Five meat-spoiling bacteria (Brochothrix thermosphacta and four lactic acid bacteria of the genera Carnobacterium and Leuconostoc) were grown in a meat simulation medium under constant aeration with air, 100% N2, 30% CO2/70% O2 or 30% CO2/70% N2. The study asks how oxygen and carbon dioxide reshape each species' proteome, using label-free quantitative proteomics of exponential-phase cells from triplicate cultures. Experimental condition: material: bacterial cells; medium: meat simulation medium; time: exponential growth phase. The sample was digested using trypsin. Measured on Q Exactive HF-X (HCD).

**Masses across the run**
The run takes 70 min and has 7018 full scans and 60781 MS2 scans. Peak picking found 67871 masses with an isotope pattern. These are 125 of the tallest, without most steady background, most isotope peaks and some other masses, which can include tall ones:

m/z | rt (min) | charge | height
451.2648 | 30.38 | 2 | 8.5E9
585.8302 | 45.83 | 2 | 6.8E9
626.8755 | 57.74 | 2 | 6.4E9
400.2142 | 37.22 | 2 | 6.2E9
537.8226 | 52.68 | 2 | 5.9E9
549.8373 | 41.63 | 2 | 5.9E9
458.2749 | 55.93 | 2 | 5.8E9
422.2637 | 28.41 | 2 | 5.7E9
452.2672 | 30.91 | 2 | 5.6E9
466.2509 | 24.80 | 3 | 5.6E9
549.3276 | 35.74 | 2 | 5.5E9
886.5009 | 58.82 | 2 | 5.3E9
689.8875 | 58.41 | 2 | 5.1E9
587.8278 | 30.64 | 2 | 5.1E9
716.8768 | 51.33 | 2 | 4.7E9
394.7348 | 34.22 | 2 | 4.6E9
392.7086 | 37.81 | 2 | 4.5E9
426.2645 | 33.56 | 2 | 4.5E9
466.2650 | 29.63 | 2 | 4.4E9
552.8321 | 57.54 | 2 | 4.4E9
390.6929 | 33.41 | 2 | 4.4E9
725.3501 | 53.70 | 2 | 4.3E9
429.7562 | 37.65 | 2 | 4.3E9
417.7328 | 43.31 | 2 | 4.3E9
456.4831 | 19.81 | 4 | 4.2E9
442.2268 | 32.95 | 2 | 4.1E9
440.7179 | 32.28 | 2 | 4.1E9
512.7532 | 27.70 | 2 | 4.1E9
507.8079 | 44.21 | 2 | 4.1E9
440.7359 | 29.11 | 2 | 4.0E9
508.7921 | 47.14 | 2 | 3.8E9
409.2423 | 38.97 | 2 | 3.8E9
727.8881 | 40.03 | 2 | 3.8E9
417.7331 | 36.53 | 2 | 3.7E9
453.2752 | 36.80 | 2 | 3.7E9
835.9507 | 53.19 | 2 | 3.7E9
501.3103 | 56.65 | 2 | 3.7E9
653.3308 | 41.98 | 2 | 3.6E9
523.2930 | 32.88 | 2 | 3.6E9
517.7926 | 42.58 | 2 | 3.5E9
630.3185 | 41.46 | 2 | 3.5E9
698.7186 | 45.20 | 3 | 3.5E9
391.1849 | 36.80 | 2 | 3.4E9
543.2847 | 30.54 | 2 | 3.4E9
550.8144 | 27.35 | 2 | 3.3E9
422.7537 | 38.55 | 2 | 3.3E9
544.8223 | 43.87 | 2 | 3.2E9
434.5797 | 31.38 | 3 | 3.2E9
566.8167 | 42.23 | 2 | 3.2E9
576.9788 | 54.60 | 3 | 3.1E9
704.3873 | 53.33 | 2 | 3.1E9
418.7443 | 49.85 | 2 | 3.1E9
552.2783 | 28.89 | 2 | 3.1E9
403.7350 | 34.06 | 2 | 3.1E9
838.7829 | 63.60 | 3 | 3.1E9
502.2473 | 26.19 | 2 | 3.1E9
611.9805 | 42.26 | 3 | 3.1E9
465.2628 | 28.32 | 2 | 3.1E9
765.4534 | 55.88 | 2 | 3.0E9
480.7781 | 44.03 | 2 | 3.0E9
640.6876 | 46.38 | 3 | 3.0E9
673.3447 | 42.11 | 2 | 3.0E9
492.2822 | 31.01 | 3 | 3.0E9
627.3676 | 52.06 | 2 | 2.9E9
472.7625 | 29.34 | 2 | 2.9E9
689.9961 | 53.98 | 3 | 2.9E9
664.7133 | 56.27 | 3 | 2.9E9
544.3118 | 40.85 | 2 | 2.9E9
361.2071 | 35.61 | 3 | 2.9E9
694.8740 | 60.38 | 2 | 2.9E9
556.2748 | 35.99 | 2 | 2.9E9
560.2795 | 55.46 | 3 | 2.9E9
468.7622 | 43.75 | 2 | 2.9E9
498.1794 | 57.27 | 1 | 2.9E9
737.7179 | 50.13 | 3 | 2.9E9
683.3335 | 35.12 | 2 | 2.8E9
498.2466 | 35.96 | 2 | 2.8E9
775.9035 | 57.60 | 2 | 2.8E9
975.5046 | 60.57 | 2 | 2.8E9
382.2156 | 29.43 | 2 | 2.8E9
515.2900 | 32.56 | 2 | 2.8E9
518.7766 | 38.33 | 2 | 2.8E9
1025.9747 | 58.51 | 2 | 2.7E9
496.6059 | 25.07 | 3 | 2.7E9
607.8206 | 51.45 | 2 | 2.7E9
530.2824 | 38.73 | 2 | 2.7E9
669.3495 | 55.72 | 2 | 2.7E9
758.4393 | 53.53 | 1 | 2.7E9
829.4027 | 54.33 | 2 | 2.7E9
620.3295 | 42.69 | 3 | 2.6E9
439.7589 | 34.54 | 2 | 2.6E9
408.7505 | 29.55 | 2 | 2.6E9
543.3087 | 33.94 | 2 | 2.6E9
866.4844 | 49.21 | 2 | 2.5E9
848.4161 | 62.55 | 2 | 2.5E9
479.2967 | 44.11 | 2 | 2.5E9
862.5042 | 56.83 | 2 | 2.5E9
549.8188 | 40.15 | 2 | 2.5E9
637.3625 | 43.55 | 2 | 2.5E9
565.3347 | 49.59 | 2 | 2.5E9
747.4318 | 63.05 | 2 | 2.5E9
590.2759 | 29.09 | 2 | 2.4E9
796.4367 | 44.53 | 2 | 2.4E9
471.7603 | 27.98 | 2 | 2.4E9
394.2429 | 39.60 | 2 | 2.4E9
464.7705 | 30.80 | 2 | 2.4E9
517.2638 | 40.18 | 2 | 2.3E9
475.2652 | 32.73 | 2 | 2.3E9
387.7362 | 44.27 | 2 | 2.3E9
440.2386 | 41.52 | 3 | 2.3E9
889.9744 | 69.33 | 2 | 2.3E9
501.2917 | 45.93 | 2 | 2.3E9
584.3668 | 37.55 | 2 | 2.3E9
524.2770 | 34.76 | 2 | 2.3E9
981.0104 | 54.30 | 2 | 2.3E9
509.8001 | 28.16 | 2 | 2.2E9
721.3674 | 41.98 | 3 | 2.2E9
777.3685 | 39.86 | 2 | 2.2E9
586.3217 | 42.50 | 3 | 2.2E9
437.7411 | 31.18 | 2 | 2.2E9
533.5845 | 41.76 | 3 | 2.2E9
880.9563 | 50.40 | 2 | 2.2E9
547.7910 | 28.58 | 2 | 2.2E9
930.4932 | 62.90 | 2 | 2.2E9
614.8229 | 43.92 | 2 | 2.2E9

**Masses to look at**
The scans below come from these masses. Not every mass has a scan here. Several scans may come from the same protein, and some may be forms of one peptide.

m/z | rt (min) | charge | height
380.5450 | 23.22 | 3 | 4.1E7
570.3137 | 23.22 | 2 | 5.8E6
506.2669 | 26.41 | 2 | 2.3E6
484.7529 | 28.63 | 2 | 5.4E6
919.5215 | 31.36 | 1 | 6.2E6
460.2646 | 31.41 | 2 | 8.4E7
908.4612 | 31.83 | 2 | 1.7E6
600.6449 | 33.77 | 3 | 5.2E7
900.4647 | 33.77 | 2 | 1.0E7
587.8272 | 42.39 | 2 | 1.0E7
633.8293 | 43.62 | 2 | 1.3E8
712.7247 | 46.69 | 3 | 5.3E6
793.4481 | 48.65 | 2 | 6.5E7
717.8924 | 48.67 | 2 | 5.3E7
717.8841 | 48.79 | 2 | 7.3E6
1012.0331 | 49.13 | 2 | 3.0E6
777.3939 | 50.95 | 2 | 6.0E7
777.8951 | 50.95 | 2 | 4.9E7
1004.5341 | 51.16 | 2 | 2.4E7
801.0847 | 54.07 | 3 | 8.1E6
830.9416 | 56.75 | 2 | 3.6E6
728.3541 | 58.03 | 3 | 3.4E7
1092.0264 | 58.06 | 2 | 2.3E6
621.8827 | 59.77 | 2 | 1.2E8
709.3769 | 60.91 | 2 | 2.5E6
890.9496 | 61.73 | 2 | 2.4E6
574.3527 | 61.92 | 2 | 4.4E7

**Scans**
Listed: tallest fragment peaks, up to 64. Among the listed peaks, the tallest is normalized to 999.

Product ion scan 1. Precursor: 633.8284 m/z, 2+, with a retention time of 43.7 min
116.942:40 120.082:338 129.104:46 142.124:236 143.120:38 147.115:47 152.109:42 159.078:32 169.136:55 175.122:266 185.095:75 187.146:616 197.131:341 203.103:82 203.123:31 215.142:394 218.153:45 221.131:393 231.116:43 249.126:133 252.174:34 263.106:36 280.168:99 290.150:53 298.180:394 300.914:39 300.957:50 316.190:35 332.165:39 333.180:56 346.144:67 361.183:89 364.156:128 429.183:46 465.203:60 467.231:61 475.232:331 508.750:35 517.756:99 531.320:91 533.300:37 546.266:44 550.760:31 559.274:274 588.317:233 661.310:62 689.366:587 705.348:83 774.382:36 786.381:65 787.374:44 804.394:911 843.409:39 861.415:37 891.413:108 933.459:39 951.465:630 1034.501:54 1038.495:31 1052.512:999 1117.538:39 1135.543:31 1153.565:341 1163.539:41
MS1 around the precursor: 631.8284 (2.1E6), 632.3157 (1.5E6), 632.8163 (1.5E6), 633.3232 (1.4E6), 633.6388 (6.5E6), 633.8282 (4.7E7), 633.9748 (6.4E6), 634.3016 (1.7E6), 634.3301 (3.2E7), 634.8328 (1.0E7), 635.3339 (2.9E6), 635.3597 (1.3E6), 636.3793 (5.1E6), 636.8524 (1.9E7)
Matches:
1. ITTFDTLNADR [high]
Source protein: DegV family protein (KII88_07730, A0AB35G0E2)
Assignments:
120.08	imm. F
175.12	y1
185.10	int. TT-H2O
187.15	a2
197.13	b2-H2O
203.10	int. TT
215.14	b2
221.13	int. TF-CO
231.12	int. TF-H2O
249.13	int. TF
263.11	int. FD
290.15	y2
298.18	b3-H2O
316.19	b3
346.14	int. TFD-H2O
361.18	y3
364.16	int. TFD
465.20	int. TTFD
467.23	y8-H2O++
475.23	y4
517.76	y9-H2O++
588.32	y5
689.37	y6
786.38	y7-H2O
787.37	y7-NH3
804.39	y7
933.46	y8-H2O
951.47	y8
1034.50	y9-H2O
1052.51	y9
1135.54	y10-H2O
1153.57	y10

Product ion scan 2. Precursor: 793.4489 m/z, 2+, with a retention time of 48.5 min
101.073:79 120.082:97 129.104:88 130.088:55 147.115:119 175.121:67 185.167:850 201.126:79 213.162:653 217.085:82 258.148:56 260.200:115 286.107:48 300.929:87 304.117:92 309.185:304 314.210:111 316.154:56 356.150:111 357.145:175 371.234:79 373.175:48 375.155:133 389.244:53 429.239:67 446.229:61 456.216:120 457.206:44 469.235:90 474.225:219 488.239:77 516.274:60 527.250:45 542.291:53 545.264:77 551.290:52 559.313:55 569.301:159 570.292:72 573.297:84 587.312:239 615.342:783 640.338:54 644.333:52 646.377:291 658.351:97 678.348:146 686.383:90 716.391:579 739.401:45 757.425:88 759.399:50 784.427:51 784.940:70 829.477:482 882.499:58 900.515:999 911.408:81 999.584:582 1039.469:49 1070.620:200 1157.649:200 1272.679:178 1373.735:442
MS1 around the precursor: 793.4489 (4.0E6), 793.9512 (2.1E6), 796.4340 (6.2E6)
Matches:
1. IVTDSAVALTPEEIK [high]
Source protein: DegV family protein (KII88_07730, A0AB35G0E2)
Assignments:
129.10	y1-H2O
130.09	y1-NH3
147.12	y1
185.17	a2
201.13	int. VT
213.16	b2
217.09	int. TD
258.15	int. SAV
260.20	y2
286.11	int. TDS-H2O
304.12	int. TDS
314.21	b3
316.15	int. VTD
356.15	int. PEE
371.23	y3-H2O
373.18	int. DSAV
375.16	int. TDSA
389.24	y3
429.24	b4
469.24	int. PEEI
516.27	b5
559.31	a6
569.30	b6-H2O
587.31	b6
615.34	y5
686.38	b7
716.39	y6
739.40	b8-H2O
757.43	b8
784.94	p-NH3++
829.48	y7
882.50	y8-H2O
900.52	y8
999.58	y9
1070.62	y10
1157.65	y11
1272.68	y12
1373.74	y13

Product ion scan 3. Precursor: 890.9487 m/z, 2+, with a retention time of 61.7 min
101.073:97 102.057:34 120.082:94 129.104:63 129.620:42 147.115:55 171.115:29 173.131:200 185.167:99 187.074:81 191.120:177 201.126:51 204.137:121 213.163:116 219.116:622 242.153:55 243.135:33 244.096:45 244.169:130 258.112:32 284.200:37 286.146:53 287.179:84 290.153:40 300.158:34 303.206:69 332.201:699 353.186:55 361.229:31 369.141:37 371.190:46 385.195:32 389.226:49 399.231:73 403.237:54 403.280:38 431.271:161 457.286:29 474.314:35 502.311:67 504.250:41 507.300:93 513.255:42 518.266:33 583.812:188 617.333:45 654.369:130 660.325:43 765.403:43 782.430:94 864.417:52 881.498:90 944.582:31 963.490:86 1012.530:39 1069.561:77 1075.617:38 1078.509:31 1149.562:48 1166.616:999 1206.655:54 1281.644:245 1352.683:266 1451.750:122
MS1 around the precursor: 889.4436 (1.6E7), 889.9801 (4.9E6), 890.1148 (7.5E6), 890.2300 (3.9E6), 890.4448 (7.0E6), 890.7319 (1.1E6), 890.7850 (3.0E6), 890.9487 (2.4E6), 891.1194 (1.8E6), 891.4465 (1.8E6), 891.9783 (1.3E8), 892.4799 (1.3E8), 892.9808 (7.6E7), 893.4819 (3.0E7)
Matches:
1. MAQDGAMMSEILIEIK isolated at M+1 [low]
Source protein: DegV family protein (KII88_07730, A0AB35G0E2), if the peptide is right
Assignments:
102.06	imm. E
129.10	y1-H2O
147.12	y1
944.58	y8
1075.62	y9
1206.66	y10

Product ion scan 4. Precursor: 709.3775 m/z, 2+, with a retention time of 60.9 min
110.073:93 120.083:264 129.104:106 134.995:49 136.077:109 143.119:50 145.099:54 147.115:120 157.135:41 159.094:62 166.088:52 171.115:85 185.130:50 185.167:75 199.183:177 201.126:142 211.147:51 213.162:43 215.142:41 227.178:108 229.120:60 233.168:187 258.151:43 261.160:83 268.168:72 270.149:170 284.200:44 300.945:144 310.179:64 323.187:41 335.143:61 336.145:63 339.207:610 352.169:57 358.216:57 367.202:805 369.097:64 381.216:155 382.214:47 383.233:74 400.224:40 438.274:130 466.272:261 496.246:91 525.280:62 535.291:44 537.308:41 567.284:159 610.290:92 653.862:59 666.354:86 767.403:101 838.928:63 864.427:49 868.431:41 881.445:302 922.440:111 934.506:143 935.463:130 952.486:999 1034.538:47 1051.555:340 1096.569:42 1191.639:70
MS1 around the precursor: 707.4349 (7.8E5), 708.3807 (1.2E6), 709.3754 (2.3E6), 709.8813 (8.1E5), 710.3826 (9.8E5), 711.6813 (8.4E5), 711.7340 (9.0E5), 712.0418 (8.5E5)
Matches:
1. [Gln->pyro-Glu]-QAALVANTVADSFK [high]
Source protein: Capsular polysaccharide biosynthesis protein CpsC (KIJ12_08765, A0A9Q3SYL5)
Assignments:
120.08	imm. F
129.10	y1-H2O
143.12	int. VA-CO
147.12	y1
157.14	int. AL-CO
171.12	int. VA
185.13	int. AL
185.17	int. LV-CO
201.13	int. TV
213.16	int. LV
284.20	int. ALV
339.21	a4
367.20	b4
381.22	y3
438.27	a5
466.27	b5
496.25	y4
537.31	b6
567.28	y5
653.86	y13++
666.35	y6
767.40	y7
864.43	y8-NH3
881.45	y8
935.46	y9-NH3
952.49	y9
1051.56	y10

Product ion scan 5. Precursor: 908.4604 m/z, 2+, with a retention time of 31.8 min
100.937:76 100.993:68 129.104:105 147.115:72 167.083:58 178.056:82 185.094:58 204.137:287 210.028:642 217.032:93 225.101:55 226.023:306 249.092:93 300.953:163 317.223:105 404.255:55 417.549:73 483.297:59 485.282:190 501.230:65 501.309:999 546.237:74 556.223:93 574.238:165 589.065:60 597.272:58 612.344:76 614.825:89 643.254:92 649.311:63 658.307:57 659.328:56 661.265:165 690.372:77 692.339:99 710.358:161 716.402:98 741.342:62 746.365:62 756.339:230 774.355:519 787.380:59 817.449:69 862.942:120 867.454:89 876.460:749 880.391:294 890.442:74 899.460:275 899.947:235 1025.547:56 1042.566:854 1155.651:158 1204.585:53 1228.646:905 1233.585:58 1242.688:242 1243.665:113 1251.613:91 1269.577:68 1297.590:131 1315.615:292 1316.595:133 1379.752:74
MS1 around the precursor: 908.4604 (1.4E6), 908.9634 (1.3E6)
Matches:
1. M[Oxidation]TTSHSLPQTSQPSIGK [high]
Source protein: DegV family protein (KII88_07730, A0AB35G0E2)
Assignments:
129.10	y1-H2O
147.12	y1
185.09	b2-CH4SO
204.14	y2
225.10	int. SH
249.09	b2
317.22	y3
404.26	y4
483.30	y5-H2O
501.31	y5
546.24	a5
556.22	b5-H2O
574.24	b5
597.27	b6-CH4SO
612.34	y6-NH3
643.25	b6-H2O
649.31	b12-H2O++
658.31	b12++
661.27	b6
690.37	y13++
710.36	b7-CH4SO
716.40	y7
741.34	b14-H2O++
756.34	b7-H2O
774.36	b7
817.45	y8
876.46	p-CH4SO++
899.46	p-H2O++
899.95	p-NH3++
1025.55	y10-NH3
1042.57	y10
1155.65	y11
1242.69	y12
1251.61	b12-CH4SO
1297.59	b12-H2O
1315.62	b12
1379.75	y13

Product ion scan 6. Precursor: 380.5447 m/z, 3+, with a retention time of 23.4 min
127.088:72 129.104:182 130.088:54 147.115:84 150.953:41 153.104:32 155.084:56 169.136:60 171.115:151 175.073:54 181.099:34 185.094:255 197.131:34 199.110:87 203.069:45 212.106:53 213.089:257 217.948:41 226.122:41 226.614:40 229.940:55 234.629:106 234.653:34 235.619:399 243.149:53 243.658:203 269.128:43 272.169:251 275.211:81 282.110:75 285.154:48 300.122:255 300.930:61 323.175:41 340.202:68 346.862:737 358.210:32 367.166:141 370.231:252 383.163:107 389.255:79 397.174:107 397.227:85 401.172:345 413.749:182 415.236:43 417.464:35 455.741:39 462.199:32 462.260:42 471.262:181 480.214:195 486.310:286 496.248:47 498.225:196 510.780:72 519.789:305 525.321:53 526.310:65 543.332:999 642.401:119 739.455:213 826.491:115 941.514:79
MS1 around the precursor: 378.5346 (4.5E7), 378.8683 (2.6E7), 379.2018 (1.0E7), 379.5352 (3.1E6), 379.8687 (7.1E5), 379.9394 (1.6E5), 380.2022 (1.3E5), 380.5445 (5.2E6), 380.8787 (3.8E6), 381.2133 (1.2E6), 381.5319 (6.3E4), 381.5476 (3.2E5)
Matches:
1. TPDSPVGPNKK [high]
Source protein: Capsular polysaccharide biosynthesis protein CpsC (KIJ12_08765, A0A9Q3SYL5)
Assignments:
127.09	int. GP-CO
129.10	y1-H2O
130.09	y1-NH3
147.12	y1
155.08	int. GP
169.14	int. PV-CO
171.12	a2
175.07	int. DS-CO
181.10	b2-H2O
185.09	int. SP
197.13	int. PV
199.11	b2
203.07	int. DS
212.11	int. PN
213.09	int. PD
243.15	int. NK
243.66	y4++
269.13	int. GPN
272.17	y5++
275.21	y2
282.11	int. PDS-H2O
300.12	int. PDS
340.20	int. PNK
346.86	y10+++
370.23	y7++
383.16	b4-H2O
389.26	y3
397.17	int. PDSP
397.23	int. GPNK
401.17	b4
413.75	y8++
462.26	y9-H2O++
471.26	y9++
480.21	b5-H2O
486.31	y4
496.25	int. PDSPV
498.23	b5
510.78	y10-H2O++
519.79	y10++
526.31	y5-NH3
543.33	y5
642.40	y6
739.46	y7
826.49	y8
941.51	y9

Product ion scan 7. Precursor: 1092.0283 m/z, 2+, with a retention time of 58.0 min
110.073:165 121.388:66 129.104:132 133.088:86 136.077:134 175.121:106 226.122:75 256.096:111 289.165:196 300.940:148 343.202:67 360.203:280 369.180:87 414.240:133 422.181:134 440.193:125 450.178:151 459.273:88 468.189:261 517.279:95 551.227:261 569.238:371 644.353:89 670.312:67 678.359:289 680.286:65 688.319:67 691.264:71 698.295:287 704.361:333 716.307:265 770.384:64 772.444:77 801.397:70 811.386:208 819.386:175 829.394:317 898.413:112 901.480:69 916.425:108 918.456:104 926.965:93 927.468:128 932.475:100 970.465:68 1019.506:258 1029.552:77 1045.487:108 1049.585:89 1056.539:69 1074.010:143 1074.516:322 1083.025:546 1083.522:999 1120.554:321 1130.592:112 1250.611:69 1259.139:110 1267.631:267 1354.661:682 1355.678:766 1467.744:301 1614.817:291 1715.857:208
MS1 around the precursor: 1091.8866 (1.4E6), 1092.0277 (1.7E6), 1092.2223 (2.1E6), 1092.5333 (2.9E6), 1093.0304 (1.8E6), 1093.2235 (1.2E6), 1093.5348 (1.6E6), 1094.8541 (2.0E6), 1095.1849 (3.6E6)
Matches:
1. ENSHTFLSFTSLDNMVAGGR [high]
Source protein: DegV family protein (KII88_07730, A0AB35G0E2)
Assignments:
110.07	imm. H
175.12	y1
289.17	y3
360.20	y4
440.19	a4
450.18	b4-H2O
459.27	y5
468.19	b4
551.23	b5-H2O
569.24	b5
698.30	b6-H2O
704.36	y7
716.31	b6
801.40	a7
811.39	b7-H2O
819.39	y8
829.39	b7
898.41	b8-H2O
916.43	b8
918.46	y17-NH3++
926.97	y17++
927.47	y17++ 13C
932.48	y9
1019.51	y10
1045.49	b9-H2O
1083.03	p-H2O++
1083.52	p-NH3++
1120.55	y11
1267.63	y12
1354.66	y13
1467.74	y14
1614.82	y15
1715.86	y16

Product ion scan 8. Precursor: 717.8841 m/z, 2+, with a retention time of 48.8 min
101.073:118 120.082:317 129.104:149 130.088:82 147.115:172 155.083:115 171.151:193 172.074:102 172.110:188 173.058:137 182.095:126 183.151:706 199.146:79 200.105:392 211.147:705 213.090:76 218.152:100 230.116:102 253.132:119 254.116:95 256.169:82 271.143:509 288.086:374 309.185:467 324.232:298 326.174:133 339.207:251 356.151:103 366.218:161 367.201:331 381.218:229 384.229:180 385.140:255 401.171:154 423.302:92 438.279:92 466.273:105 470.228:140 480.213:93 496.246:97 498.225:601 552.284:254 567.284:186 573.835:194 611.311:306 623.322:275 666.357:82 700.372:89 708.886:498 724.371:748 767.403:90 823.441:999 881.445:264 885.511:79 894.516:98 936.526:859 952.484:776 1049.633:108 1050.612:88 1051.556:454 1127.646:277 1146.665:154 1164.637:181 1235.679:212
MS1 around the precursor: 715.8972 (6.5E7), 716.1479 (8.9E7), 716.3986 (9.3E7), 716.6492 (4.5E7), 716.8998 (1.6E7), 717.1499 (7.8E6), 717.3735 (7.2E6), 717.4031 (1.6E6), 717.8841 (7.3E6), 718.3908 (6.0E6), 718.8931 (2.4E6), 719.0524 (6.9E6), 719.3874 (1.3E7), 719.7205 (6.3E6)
Relative to scan 4, the neutral mass is about 17.01 Da heavier. Recurring here: that scan's y3, y4, y5, y6, y7, y8, y9 and y10.
Matches:
1. QAALVANTVADSFK [fairly high]
Source protein: Capsular polysaccharide biosynthesis protein CpsC (KIJ12_08765, A0A9Q3SYL5)
Assignments:
101.07	a1
120.08	imm. F
129.10	y1-H2O
130.09	y1-NH3
147.12	y1
172.11	a2
182.10	b2-H2O
200.11	b2
253.13	b3-H2O
254.12	b3-NH3
256.17	int. AAL
271.14	b3
366.22	b4-H2O
367.20	b4-NH3
381.22	y3
384.23	b4
466.27	b5-NH3
496.25	y4
567.28	y5
666.36	y6
708.89	p-H2O++
767.40	y7
881.45	y8
952.48	y9
1051.56	y10
1164.64	y11
1235.68	y12

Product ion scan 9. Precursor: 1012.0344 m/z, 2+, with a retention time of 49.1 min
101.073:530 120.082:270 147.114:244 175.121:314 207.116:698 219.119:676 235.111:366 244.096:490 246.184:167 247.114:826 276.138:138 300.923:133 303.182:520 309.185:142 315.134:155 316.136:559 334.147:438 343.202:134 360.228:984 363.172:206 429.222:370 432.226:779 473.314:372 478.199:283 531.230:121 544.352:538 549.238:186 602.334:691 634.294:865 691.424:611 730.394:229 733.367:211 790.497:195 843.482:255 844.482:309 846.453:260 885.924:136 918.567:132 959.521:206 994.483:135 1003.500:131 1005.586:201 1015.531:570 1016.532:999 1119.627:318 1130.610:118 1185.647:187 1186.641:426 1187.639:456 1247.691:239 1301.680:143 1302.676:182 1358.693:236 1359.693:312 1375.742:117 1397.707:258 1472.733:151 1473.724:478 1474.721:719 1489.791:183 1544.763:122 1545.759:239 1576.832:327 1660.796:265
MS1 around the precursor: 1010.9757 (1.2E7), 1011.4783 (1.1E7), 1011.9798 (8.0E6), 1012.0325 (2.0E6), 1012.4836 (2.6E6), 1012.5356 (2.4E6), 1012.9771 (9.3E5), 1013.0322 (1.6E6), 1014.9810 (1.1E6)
Matches:
1. M[Oxidation]VSISNQQNSQVFAINVK [high]
Source protein: Capsular polysaccharide biosynthesis protein CpsC (KIJ12_08765, A0A9Q3SYL5)
Assignments:
101.07	imm. Q
120.08	imm. F
147.11	y1
219.12	a2
246.18	y2
247.11	b2
316.14	b3-H2O
334.15	b3
343.20	y3-NH3
360.23	y3
429.22	b4-H2O
473.31	y4
544.35	y5
691.42	y6
790.50	y7
1005.59	y9
1119.63	y10
1247.69	y11
1375.74	y12
1489.79	y13
1576.83	y14

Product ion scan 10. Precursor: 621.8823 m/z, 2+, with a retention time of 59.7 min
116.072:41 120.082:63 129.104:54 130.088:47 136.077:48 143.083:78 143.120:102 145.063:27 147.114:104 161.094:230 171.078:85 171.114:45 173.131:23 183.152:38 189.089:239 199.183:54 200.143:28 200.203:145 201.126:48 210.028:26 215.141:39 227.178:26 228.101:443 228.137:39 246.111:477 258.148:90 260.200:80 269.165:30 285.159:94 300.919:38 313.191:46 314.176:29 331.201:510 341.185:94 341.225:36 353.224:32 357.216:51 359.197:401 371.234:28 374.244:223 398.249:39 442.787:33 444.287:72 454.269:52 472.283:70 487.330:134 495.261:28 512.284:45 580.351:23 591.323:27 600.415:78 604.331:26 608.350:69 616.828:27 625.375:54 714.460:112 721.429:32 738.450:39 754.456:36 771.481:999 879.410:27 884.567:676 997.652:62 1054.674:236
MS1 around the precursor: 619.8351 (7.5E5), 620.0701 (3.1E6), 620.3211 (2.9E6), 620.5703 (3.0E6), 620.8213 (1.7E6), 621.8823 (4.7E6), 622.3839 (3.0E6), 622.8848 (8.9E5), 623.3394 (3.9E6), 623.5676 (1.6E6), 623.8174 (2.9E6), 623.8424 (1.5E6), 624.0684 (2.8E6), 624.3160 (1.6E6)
Matches:
1. TSGLIGNLLNIK [high]
Source protein: DegV family protein (KII88_07730, A0AB35G0E2)
Assignments:
129.10	y1-H2O
130.09	y1-NH3
143.12	int. GL-CO
145.06	int. SG
147.11	y1
161.09	a2
171.08	b2-H2O
171.11	int. GL
189.09	b2
199.18	int. LI-CO
200.14	int. NL-CO
227.18	int. LI
228.10	b3-H2O
228.14	int. NL
246.11	b3
258.15	int. SGL
260.20	y2
285.16	int. IGN
331.20	a4
341.19	b4-H2O
341.23	int. NLL
357.22	y3-NH3
359.20	b4
371.23	int. SGLI
374.24	y3
442.79	y8++
444.29	a5
454.27	b5-H2O
472.28	b5
487.33	y4
600.42	y5
714.46	y6
754.46	y7-NH3
771.48	y7
884.57	y8
997.65	y9
1054.67	y10

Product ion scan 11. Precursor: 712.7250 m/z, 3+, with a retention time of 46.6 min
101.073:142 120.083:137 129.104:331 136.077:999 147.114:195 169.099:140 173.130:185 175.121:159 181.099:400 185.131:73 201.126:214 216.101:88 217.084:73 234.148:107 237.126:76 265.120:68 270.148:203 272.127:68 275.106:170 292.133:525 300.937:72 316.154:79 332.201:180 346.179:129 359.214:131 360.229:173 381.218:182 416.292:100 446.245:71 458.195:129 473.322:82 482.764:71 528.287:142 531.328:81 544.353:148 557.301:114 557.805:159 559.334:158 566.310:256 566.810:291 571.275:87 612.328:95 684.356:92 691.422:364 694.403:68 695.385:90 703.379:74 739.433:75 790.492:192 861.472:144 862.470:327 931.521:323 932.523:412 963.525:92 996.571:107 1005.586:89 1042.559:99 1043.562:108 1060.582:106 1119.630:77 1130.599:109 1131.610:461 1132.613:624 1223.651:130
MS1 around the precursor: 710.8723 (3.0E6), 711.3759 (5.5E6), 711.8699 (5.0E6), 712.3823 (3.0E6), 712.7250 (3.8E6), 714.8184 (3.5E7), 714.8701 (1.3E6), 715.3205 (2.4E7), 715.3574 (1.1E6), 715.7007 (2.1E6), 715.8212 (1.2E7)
Matches:
1. KMVSISNQQNSQVFAINVK isolated at M+1 [high]
Source protein: Capsular polysaccharide biosynthesis protein CpsC (KIJ12_08765, A0A9Q3SYL5)
Assignments:
101.07	imm. Q
120.08	imm. F
129.10	y1-H2O
147.11	y1
359.21	b3
360.23	y3
446.25	b4
544.35	y5
559.33	b5
691.42	y6
790.49	y7
1005.59	y9
1119.63	y10

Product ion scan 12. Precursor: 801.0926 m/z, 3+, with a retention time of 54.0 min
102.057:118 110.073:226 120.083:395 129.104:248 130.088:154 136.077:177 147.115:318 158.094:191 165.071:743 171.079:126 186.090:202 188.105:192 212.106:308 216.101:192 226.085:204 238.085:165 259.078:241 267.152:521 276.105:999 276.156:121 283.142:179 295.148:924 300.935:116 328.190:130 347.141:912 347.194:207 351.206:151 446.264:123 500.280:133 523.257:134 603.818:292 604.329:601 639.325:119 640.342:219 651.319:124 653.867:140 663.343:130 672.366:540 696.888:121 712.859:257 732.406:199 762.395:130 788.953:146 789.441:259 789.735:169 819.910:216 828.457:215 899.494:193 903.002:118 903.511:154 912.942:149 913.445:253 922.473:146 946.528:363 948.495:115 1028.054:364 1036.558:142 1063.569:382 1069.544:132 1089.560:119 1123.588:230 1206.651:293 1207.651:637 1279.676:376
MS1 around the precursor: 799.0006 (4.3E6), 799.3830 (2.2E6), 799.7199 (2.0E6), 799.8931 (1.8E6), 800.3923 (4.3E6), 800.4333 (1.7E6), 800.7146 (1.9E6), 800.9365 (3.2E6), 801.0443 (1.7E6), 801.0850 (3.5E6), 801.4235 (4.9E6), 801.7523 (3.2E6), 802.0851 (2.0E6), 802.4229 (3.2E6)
Matches:
1. M[Oxidation]QAYSDILAIGVSHAGVPEVAEK [fairly high]
Source protein: DegV family protein (KII88_07730, A0AB35G0E2)
Assignments:
102.06	imm. E
110.07	imm. H
129.10	y1-H2O
130.09	y1-NH3
136.08	imm. Y
147.12	y1
212.11	b2-CH4SO
259.08	b2-NH3
276.11	b2
276.16	y2
283.14	b3-CH4SO
347.14	b3
347.19	y3
446.26	y4
640.34	y13++
672.37	y6
696.89	y14++
732.41	y15++
788.95	y16++
828.46	y8
899.49	y9
903.00	y18++
903.51	y18++ 13C
946.53	y19++
1028.05	y20++
1036.56	y10
1063.57	y21++
1123.59	y11
1279.68	y13

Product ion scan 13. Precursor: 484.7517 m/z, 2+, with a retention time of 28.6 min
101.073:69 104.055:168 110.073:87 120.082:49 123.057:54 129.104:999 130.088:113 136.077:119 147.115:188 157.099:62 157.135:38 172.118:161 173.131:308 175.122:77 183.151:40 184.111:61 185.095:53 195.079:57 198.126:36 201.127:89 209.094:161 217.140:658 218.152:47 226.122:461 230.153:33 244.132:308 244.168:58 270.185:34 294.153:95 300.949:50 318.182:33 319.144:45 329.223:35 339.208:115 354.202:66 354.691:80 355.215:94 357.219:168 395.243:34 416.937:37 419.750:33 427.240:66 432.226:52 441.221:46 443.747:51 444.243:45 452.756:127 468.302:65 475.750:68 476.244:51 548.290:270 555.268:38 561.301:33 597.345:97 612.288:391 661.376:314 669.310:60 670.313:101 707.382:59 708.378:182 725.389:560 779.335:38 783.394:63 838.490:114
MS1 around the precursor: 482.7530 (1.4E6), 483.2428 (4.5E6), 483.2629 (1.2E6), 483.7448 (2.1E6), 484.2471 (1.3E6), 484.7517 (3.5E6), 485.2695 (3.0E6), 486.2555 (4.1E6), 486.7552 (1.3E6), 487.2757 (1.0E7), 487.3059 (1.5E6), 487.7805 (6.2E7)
Matches:
1. DKIGNFM[Oxidation]K [high]
Source protein: Capsular polysaccharide biosynthesis protein CpsC (KIJ12_08765, A0A9Q3SYL5)
Assignments:
104.06	imm. M
120.08	imm. F
129.10	y1-H2O
130.09	y1-NH3
147.12	y1
226.12	b2-H2O
230.15	y2-CH4SO
244.13	b2
294.15	y2
319.14	int. GNF
329.22	a3
339.21	b3-H2O
357.22	b3
395.24	y7-CH4SO++
427.24	y7++
441.22	y3
452.76	p-CH4SO++
475.75	p-H2O++
476.24	p-NH3++
548.29	y5-CH4SO
555.27	y4
612.29	y5
661.38	y6-CH4SO
Further peaks fit a co-eluting peptide: MIQELHAK [z=2] - y2 218.15, y3 355.22, y4 468.30, y5 597.35, y7 838.49

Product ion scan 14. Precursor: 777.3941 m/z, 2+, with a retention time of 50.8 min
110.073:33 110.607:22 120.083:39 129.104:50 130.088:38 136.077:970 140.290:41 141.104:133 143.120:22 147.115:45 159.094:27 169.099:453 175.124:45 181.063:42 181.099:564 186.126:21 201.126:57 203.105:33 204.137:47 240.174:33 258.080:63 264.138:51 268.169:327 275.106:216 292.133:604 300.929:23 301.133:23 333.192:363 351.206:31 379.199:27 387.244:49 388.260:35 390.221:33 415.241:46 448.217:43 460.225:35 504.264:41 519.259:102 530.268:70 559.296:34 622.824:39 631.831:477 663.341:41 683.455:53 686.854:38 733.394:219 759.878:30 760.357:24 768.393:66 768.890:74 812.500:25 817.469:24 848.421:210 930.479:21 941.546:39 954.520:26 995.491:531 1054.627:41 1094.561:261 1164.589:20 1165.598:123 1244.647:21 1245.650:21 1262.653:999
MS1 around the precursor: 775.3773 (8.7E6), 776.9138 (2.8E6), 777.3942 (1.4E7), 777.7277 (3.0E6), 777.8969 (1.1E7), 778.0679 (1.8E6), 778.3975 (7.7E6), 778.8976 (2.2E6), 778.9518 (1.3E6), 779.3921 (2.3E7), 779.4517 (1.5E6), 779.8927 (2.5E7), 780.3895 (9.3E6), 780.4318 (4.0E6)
Matches:
1. YQPAVFDTLADGTR [high]
Source protein: Capsular polysaccharide biosynthesis protein CpsC (KIJ12_08765, A0A9Q3SYL5)
Assignments:
120.08	imm. F
136.08	imm. Y
141.10	int. PA-CO
169.10	int. PA
175.12	y1
264.14	a2
268.17	int. PAV
275.11	b2-NH3
292.13	b2
333.19	y3
415.24	int. PAVF
448.22	y4
460.23	b4
519.26	y5
530.27	int. PAVFD
559.30	b5
622.82	y12-H2O++
631.83	y12++
686.85	y13-H2O++
733.39	y7
768.39	p-H2O++
768.89	p-H2O++ 13C
848.42	y8
995.49	y9
1094.56	y10
1165.60	y11
1244.65	y12-H2O
1245.65	y12-H2O 13C
1262.65	y12

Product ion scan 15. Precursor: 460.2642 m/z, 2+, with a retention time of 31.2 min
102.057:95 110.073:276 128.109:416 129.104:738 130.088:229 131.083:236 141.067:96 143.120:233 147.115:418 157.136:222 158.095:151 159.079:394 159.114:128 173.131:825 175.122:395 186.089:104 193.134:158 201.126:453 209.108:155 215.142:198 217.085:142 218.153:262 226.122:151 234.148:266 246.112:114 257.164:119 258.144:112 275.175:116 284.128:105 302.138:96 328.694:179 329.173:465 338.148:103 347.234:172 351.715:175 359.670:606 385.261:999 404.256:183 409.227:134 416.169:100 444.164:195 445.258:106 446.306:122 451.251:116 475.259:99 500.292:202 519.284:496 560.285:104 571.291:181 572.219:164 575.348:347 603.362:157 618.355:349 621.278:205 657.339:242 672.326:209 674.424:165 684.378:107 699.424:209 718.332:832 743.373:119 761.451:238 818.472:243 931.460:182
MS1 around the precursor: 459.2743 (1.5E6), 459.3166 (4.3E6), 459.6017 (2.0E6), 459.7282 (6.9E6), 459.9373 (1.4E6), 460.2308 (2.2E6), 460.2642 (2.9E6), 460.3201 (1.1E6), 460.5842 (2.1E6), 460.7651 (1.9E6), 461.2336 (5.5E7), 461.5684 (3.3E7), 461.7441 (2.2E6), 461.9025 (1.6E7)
Matches:
1. TGSVEVISK [high]
Source protein: DegV family protein (KII88_07730, A0AB35G0E2)
Assignments:
102.06	imm. E
129.10	y1-H2O
130.09	y1-NH3
131.08	a2
141.07	b2-H2O
147.12	y1
159.08	b2
215.14	y4-NH3++
234.15	y2
246.11	b3
347.23	y3
446.31	y4
575.35	y5
674.42	y6
761.45	y7
818.47	y8

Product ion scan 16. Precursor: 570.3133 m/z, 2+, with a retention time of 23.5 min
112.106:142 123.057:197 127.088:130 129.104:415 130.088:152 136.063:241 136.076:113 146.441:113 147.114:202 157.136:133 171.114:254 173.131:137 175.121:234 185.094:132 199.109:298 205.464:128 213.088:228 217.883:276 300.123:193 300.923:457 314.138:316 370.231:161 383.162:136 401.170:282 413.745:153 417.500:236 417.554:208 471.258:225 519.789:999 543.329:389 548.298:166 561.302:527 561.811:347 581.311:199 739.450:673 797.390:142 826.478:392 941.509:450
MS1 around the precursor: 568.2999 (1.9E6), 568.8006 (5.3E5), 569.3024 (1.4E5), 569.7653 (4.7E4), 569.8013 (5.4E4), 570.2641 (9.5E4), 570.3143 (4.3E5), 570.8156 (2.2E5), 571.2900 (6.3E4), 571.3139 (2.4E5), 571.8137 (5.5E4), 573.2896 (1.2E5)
Same neutral mass as scan 6, in a different charge state and at about the same time. Shared peaks include that scan's y5, y7, y7++, y8, y8++, y9, y9++ and y10++.
Matches:
1. TPDSPVGPNKK [high]
Source protein: Capsular polysaccharide biosynthesis protein CpsC (KIJ12_08765, A0A9Q3SYL5)
Assignments:
129.10	y1-H2O
130.09	y1-NH3
147.11	y1
171.11	a2
185.09	int. SP
199.11	b2
213.09	int. PD
300.12	int. PDS
314.14	b3
370.23	y7++
383.16	b4-H2O
401.17	b4
413.75	y8++
471.26	y9++
519.79	y10++
543.33	y5
561.30	p-H2O++
739.45	y7
826.48	y8
941.51	y9

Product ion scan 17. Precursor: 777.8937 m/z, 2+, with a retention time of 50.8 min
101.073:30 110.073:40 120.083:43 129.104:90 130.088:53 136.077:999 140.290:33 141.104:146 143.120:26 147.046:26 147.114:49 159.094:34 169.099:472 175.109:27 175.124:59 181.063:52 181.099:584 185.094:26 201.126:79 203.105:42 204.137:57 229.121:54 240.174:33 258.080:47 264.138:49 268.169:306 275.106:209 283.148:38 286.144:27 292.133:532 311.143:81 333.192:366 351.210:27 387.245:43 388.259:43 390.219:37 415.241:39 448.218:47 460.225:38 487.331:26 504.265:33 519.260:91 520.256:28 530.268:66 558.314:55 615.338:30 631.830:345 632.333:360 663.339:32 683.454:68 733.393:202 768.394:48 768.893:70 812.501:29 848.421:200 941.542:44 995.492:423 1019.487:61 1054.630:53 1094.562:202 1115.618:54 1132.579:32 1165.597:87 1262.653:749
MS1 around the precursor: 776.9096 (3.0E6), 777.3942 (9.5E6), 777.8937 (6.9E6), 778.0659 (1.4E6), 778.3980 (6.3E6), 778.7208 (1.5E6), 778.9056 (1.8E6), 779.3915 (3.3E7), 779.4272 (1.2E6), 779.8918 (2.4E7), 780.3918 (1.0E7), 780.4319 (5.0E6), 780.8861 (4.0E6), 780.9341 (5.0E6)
Matches:
1. YQPAVFDTLADGTR isolated at M+1 [high]
Source protein: Capsular polysaccharide biosynthesis protein CpsC (KIJ12_08765, A0A9Q3SYL5)
Assignments:
101.07	imm. Q
120.08	imm. F
136.08	imm. Y
141.10	int. PA-CO
169.10	int. PA
175.12	y1
264.14	a2
268.17	int. PAV
275.11	b2-NH3
292.13	b2
333.19	y3
415.24	int. PAVF
448.22	y4
460.23	b4
519.26	y5
530.27	int. PAVFD
631.83	y12++
632.33	y12++ 13C
733.39	y7
768.39	p-H2O++
768.89	p-H2O++ 13C
848.42	y8
995.49	y9
1094.56	y10
1165.60	y11
1262.65	y12

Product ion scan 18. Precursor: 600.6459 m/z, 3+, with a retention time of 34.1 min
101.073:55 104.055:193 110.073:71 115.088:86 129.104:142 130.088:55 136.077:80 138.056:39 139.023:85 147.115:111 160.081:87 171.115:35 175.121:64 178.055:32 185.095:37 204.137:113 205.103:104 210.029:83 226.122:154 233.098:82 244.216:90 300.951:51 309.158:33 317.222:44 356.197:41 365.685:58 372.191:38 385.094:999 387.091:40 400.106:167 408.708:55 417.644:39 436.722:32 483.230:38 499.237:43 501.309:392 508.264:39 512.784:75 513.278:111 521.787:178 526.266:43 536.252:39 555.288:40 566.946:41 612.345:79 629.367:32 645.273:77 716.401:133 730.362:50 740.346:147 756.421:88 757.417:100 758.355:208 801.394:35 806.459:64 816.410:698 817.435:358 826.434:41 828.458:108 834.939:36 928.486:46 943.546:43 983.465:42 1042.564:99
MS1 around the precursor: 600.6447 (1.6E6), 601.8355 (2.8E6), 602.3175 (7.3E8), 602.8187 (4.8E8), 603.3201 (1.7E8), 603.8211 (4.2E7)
Relative to scan 5, this peptide measures about 15.99 Da lighter. Shared peaks include that scan's y1, y2, y3, y5, y7 and y10. Moved by the same mass: that scan's b2 to 233.10, b6 to 645.27, b7 to 758.36.
Matches:
1. MTTSHSLPQTSQPSIGK [high]
Source protein: DegV family protein (KII88_07730, A0AB35G0E2)
Assignments:
101.07	imm. Q
104.06	imm. M
110.07	imm. H
129.10	y1-H2O
130.09	y1-NH3
147.12	y1
204.14	y2
205.10	a2
233.10	b2
317.22	y3
483.23	b9-H2O++
501.31	y5
512.78	y10-H2O++
513.28	y10-NH3++
521.79	y10++
612.35	y6-NH3
629.37	y6
645.27	b6
716.40	y7
730.36	a7
740.35	b7-H2O
758.36	b7
826.43	y16-NH3++
834.94	y16++
928.49	y9-NH3
983.47	b9
1042.56	y10

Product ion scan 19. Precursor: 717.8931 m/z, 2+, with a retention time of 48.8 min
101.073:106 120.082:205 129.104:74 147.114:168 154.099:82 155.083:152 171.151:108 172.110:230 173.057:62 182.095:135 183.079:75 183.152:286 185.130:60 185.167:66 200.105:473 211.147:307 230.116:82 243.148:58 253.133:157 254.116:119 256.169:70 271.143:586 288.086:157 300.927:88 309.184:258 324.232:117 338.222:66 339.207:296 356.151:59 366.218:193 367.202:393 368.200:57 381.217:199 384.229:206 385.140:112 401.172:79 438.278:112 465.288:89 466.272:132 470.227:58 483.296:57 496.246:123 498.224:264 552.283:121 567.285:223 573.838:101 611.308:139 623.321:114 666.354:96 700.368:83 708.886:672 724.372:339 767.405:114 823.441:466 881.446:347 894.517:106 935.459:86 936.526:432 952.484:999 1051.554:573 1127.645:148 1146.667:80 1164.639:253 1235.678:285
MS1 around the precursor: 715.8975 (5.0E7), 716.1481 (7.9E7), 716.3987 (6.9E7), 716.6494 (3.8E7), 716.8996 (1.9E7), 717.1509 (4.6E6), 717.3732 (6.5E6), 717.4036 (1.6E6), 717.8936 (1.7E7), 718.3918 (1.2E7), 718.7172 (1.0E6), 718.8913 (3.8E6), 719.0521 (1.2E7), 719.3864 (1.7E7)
Same precursor as scan 8 and at about the same time. Shared peaks include that scan's y5, y6, y7, y8, y9, y10, y11 and y12.
Matches:
1. QAALVANTVADSFK [high]
Source protein: Capsular polysaccharide biosynthesis protein CpsC (KIJ12_08765, A0A9Q3SYL5)
Assignments:
101.07	a1
120.08	imm. F
129.10	y1-H2O
147.11	y1
172.11	a2
182.10	b2-H2O
183.08	b2-NH3
185.13	int. AL
200.11	b2
243.15	a3
253.13	b3-H2O
254.12	b3-NH3
256.17	int. AAL
271.14	b3
366.22	b4-H2O
367.20	b4-NH3
381.22	y3
384.23	b4
465.29	b5-H2O
466.27	b5-NH3
483.30	b5
496.25	y4
567.29	y5
666.35	y6
708.89	p-H2O++
767.41	y7
881.45	y8
935.46	y9-NH3
952.48	y9
1051.55	y10
1164.64	y11
1235.68	y12

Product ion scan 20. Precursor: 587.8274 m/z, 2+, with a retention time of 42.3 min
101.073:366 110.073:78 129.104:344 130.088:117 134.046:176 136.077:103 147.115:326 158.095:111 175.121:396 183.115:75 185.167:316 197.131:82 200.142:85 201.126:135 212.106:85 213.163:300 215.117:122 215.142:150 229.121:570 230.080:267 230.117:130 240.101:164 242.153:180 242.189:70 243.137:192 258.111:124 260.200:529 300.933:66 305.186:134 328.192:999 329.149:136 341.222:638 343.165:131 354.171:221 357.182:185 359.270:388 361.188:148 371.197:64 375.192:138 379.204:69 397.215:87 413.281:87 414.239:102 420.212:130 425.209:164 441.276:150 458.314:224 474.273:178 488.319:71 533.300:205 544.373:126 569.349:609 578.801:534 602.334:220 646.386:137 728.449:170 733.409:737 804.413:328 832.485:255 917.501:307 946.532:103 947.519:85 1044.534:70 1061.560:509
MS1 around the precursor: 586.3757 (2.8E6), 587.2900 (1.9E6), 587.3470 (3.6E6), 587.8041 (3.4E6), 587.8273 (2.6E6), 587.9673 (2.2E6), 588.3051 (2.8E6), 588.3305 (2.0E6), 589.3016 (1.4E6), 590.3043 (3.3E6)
Matches:
1. IN[Deamidated]NVSIIDSAK [high]
Source protein: Capsular polysaccharide biosynthesis protein CpsC (KIJ12_08765, A0A9Q3SYL5)
Assignments:
129.10	y1-H2O
130.09	y1-NH3
147.12	y1
200.14	y2-H2O
201.13	a2
229.12	b2
305.19	y3
329.15	int. N[Deamidated]NV
343.17	b3
413.28	int. VSII
414.24	int. NVSI
420.21	y4
425.21	b4-NH3
533.30	y5
646.39	y6
832.49	y8
946.53	y9
1044.53	y10-NH3
1061.56	y10

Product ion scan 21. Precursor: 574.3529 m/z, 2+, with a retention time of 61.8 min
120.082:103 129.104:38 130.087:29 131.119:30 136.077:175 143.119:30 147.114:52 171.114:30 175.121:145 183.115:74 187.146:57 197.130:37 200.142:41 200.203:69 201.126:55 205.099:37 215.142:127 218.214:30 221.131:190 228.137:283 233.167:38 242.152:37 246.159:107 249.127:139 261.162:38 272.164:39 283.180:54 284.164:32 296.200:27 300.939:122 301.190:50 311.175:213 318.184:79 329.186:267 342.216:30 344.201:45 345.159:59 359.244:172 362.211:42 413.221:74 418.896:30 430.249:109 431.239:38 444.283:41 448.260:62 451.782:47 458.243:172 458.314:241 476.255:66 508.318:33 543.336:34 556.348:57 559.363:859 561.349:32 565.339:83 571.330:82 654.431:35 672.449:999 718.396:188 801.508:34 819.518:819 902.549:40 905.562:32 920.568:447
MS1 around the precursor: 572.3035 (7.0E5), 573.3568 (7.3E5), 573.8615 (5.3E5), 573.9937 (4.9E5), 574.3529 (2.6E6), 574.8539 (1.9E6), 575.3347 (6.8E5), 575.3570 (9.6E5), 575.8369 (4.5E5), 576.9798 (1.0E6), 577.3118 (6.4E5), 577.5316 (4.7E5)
Matches:
1. GGLTFLTVLAR [high]
Source protein: Capsular polysaccharide biosynthesis protein CpsC (KIJ12_08765, A0A9Q3SYL5)
Assignments:
120.08	imm. F
143.12	int. GL-CO
171.11	int. GL
175.12	y1
183.12	int. TV-H2O
187.15	int. LT-CO
197.13	int. LT-H2O
200.14	a3
201.13	int. TV
215.14	int. LT
221.13	int. TF-CO
228.14	b3
233.17	int. FL-CO
246.16	y2
249.13	int. TF
261.16	int. FL
272.16	int. GLT
301.19	a4
311.18	b4-H2O
329.19	b4
342.22	y3-NH3
344.20	int. LTF-H2O
359.24	y3
362.21	int. LTF
448.26	a5
451.78	y8-H2O++
458.24	b5-H2O
458.31	y4
476.26	b5
559.36	y5
571.33	b6-H2O
654.43	y6-H2O
672.45	y6
801.51	y7-H2O
819.52	y7
902.55	b9
920.57	y8

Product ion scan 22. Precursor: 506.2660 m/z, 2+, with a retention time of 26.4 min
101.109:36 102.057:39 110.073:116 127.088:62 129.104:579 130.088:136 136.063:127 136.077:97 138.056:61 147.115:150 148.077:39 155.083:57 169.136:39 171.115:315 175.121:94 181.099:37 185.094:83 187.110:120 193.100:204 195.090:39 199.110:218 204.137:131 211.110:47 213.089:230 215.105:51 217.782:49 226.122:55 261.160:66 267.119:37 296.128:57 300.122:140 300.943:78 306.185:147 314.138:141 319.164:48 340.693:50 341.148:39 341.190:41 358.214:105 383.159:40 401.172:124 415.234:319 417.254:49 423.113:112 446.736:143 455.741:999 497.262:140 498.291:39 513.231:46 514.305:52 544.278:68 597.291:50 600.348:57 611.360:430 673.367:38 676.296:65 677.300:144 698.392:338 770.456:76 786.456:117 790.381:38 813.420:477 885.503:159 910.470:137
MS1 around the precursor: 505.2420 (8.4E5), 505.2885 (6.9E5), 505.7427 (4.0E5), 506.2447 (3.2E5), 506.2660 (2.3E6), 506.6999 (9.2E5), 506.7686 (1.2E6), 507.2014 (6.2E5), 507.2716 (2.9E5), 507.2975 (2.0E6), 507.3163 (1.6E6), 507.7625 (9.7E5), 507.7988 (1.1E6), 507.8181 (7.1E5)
Against scan 16, this peptide measures about 128.09 Da lighter. Shared peaks include scan 16's b2, b3, b4 and y1. Moved by the same mass, divided by the ion's charge: scan 16's y5 to 415.23 (y4 here), y7 to 611.36 (y6 here), y7++ to 306.19 (y6++ here), y8 to 698.39 (y7 here), y9 to 813.42 (y8 here).
Matches:
1. TPDSPVGPNK [high]
Source protein: Capsular polysaccharide biosynthesis protein CpsC (KIJ12_08765, A0A9Q3SYL5)
Assignments:
101.11	imm. K
127.09	int. GP-CO
129.10	y1-H2O
130.09	y1-NH3
147.12	y1
155.08	int. GP
171.12	a2
181.10	b2-H2O
185.09	int. SP
199.11	b2
213.09	int. PD
261.16	y2
296.13	b3-H2O
300.12	int. PDS
306.19	y6++
314.14	b3
340.69	y7-H2O++
341.19	y3-NH3
358.21	y3
383.16	b4-H2O
401.17	b4
415.23	y4
446.74	y9-H2O++
455.74	y9++
497.26	p-H2O++
514.31	y5
597.29	b6
611.36	y6
698.39	y7
813.42	y8
910.47	y9

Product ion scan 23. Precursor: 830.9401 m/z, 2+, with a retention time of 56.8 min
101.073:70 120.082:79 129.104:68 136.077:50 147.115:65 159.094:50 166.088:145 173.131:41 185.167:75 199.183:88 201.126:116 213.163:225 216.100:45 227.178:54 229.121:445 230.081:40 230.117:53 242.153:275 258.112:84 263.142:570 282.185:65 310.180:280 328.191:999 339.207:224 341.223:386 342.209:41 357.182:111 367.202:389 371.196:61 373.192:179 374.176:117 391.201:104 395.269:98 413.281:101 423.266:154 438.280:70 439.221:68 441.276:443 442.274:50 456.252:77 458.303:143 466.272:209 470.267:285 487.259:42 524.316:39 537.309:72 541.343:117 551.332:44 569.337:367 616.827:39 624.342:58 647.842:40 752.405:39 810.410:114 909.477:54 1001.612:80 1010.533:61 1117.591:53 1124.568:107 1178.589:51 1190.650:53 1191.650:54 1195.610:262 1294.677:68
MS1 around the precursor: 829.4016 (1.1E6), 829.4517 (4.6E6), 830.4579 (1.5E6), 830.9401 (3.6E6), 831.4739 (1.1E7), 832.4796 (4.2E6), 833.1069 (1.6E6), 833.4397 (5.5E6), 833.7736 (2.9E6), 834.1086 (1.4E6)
Compared with scan 4, this peptide measures about 243.13 Da heavier. Recurring here: that scan's b4, b5, b6 and y1. Shifted by that mass: scan 4's y3 to 624.34 (y5 here), y5 to 810.41 (y7 here), y6 to 909.48 (y8 here), y7 to 1010.53 (y9 here), y9 to 1195.61 (y11 here).
Matches:
1. [Gln->pyro-Glu]-QAALVANTVADSFKDK [high]
Source protein: Capsular polysaccharide biosynthesis protein CpsC (KIJ12_08765, A0A9Q3SYL5)
Assignments:
101.07	imm. Q
120.08	imm. F
129.10	y1-H2O
147.12	y1
339.21	a4
367.20	b4
438.28	a5
466.27	b5
537.31	b6
624.34	y5
647.84	y12++
752.41	b8
810.41	y7
909.48	y8
1010.53	y9
1124.57	b12
1178.59	y11-NH3
1195.61	y11
1294.68	y12

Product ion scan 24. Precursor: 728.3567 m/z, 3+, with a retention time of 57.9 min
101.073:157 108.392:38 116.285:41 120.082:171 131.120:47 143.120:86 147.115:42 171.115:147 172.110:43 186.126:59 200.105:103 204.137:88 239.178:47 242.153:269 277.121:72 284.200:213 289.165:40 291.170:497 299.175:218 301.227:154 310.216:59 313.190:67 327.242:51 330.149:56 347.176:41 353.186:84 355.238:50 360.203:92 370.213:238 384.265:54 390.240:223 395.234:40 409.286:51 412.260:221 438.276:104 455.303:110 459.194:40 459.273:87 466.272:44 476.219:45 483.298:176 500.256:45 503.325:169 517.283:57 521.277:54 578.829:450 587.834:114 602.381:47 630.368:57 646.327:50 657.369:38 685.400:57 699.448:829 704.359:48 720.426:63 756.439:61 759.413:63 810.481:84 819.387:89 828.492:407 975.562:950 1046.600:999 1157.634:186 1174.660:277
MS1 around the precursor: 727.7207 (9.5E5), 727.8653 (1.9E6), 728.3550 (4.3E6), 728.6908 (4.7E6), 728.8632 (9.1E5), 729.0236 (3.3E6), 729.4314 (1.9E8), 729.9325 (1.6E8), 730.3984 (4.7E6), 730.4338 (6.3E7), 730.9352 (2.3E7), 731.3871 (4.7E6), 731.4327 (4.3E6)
The same neutral mass as scan 7, in a different charge state and at about the same time. The peaks in common include that scan's y3, y4, y5, y7 and y8.
Matches:
1. ENSHTFLSFTSLDNMVAGGR [fairly high]
Source protein: DegV family protein (KII88_07730, A0AB35G0E2)
Assignments:
120.08	imm. F
289.17	y3
360.20	y4
459.27	y5
704.36	y7
819.39	y8

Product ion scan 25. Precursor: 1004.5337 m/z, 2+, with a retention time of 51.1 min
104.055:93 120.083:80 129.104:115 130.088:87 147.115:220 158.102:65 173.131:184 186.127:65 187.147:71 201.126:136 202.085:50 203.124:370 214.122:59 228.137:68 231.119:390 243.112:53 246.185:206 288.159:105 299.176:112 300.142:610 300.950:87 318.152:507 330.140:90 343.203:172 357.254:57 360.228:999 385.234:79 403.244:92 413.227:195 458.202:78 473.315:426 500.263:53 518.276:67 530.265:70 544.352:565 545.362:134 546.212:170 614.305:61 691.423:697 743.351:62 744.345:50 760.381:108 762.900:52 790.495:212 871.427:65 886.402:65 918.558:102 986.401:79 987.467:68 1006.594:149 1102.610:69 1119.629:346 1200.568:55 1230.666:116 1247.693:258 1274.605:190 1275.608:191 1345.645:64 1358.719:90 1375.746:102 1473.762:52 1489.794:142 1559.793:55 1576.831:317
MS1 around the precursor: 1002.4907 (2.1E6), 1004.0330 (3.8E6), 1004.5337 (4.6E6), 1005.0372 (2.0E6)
Matches:
1. MVSISNQQNSQVFAINVK isolated at M+1 [high]
Source protein: Capsular polysaccharide biosynthesis protein CpsC (KIJ12_08765, A0A9Q3SYL5)
Assignments:
104.06	imm. M
120.08	imm. F
129.10	y1-H2O
130.09	y1-NH3
147.12	y1
173.13	int. SI-CO
186.13	int. NV-CO
201.13	int. SI
202.09	int. SN
203.12	a2
214.12	int. NV
228.14	int. QV
231.12	b2
243.11	int. NQ
246.19	y2
288.16	int. SIS
299.18	int. AIN
300.14	b3-H2O
318.15	b3
343.20	y3-NH3
360.23	y3
413.23	b4-H2O
458.20	int. SNQQ
473.32	y4
500.26	b5-H2O
518.28	b5
544.35	y5
614.31	b6-H2O
691.42	y6
743.35	b7-NH3
760.38	b7
790.50	y7
918.56	y8
1102.61	y10-NH3
1119.63	y10
1230.67	y11-NH3
1247.69	y11
1358.72	y12-NH3
1375.75	y12
1489.79	y13
1559.79	y14-NH3
1576.83	y14

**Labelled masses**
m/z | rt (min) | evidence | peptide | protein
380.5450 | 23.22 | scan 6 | TPDSPVGPNKK | Capsular polysaccharide biosynthesis protein CpsC (A0A9Q3SYL5)
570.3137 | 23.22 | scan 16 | TPDSPVGPNKK | Capsular polysaccharide biosynthesis protein CpsC (A0A9Q3SYL5)
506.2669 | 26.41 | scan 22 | TPDSPVGPNK | Capsular polysaccharide biosynthesis protein CpsC (A0A9Q3SYL5)
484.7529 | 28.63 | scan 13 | DKIGNFM[Oxidation]K | Capsular polysaccharide biosynthesis protein CpsC (A0A9Q3SYL5)
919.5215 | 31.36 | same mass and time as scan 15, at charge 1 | TGSVEVISK | DegV family protein (A0AB35G0E2)
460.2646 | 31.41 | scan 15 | TGSVEVISK | DegV family protein (A0AB35G0E2)
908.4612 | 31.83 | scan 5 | M[Oxidation]TTSHSLPQTSQPSIGK | DegV family protein (A0AB35G0E2)
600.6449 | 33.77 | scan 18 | MTTSHSLPQTSQPSIGK | DegV family protein (A0AB35G0E2)
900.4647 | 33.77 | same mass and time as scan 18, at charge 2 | MTTSHSLPQTSQPSIGK | DegV family protein (A0AB35G0E2)
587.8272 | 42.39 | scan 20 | IN[Deamidated]NVSIIDSAK | Capsular polysaccharide biosynthesis protein CpsC (A0A9Q3SYL5)
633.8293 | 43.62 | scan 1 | ITTFDTLNADR | DegV family protein (A0AB35G0E2)
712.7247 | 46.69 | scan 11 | KMVSISNQQNSQVFAINVK isolated at M+1 | Capsular polysaccharide biosynthesis protein CpsC (A0A9Q3SYL5)
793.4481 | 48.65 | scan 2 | IVTDSAVALTPEEIK | DegV family protein (A0AB35G0E2)
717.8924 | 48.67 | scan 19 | QAALVANTVADSFK | Capsular polysaccharide biosynthesis protein CpsC (A0A9Q3SYL5)
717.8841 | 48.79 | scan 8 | QAALVANTVADSFK | Capsular polysaccharide biosynthesis protein CpsC (A0A9Q3SYL5)
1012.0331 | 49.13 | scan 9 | M[Oxidation]VSISNQQNSQVFAINVK | Capsular polysaccharide biosynthesis protein CpsC (A0A9Q3SYL5)
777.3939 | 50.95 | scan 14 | YQPAVFDTLADGTR | Capsular polysaccharide biosynthesis protein CpsC (A0A9Q3SYL5)
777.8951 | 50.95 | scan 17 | YQPAVFDTLADGTR isolated at M+1 | Capsular polysaccharide biosynthesis protein CpsC (A0A9Q3SYL5)
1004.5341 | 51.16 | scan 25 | MVSISNQQNSQVFAINVK isolated at M+1 | Capsular polysaccharide biosynthesis protein CpsC (A0A9Q3SYL5)
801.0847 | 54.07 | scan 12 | M[Oxidation]QAYSDILAIGVSHAGVPEVAEK | DegV family protein (A0AB35G0E2)
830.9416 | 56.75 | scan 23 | [Gln->pyro-Glu]-QAALVANTVADSFKDK | Capsular polysaccharide biosynthesis protein CpsC (A0A9Q3SYL5)
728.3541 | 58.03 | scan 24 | ENSHTFLSFTSLDNMVAGGR | DegV family protein (A0AB35G0E2)
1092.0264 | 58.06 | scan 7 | ENSHTFLSFTSLDNMVAGGR | DegV family protein (A0AB35G0E2)
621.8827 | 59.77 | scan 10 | TSGLIGNLLNIK | DegV family protein (A0AB35G0E2)
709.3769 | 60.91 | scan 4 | [Gln->pyro-Glu]-QAALVANTVADSFK | Capsular polysaccharide biosynthesis protein CpsC (A0A9Q3SYL5)
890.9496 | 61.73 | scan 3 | MAQDGAMMSEILIEIK isolated at M+1 (uncertain) | DegV family protein (A0AB35G0E2), if the peptide is right
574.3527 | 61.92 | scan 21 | GGLTFLTVLAR | Capsular polysaccharide biosynthesis protein CpsC (A0A9Q3SYL5)

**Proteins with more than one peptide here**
- Scans 1, 2, 5, 7, 10, 12, 15, 18 and 24: 7 peptides of DegV family protein (KII88_07730, A0AB35G0E2). These scans cover residues 6-20, 53-69, 113-123, 154-173, 177-188, 196-204 and 222-244 of its 283 residues. Scan 3 may belong here too.
- Scans 4, 6, 8, 9, 11, 13, 14, 16, 17, 19, 20, 21, 22, 23 and 25: 10 peptides of Capsular polysaccharide biosynthesis protein CpsC (KIJ12_08765, A0A9Q3SYL5). These scans cover residues 106-119, 147-165, 171-214 and 225-235 of its 295 residues.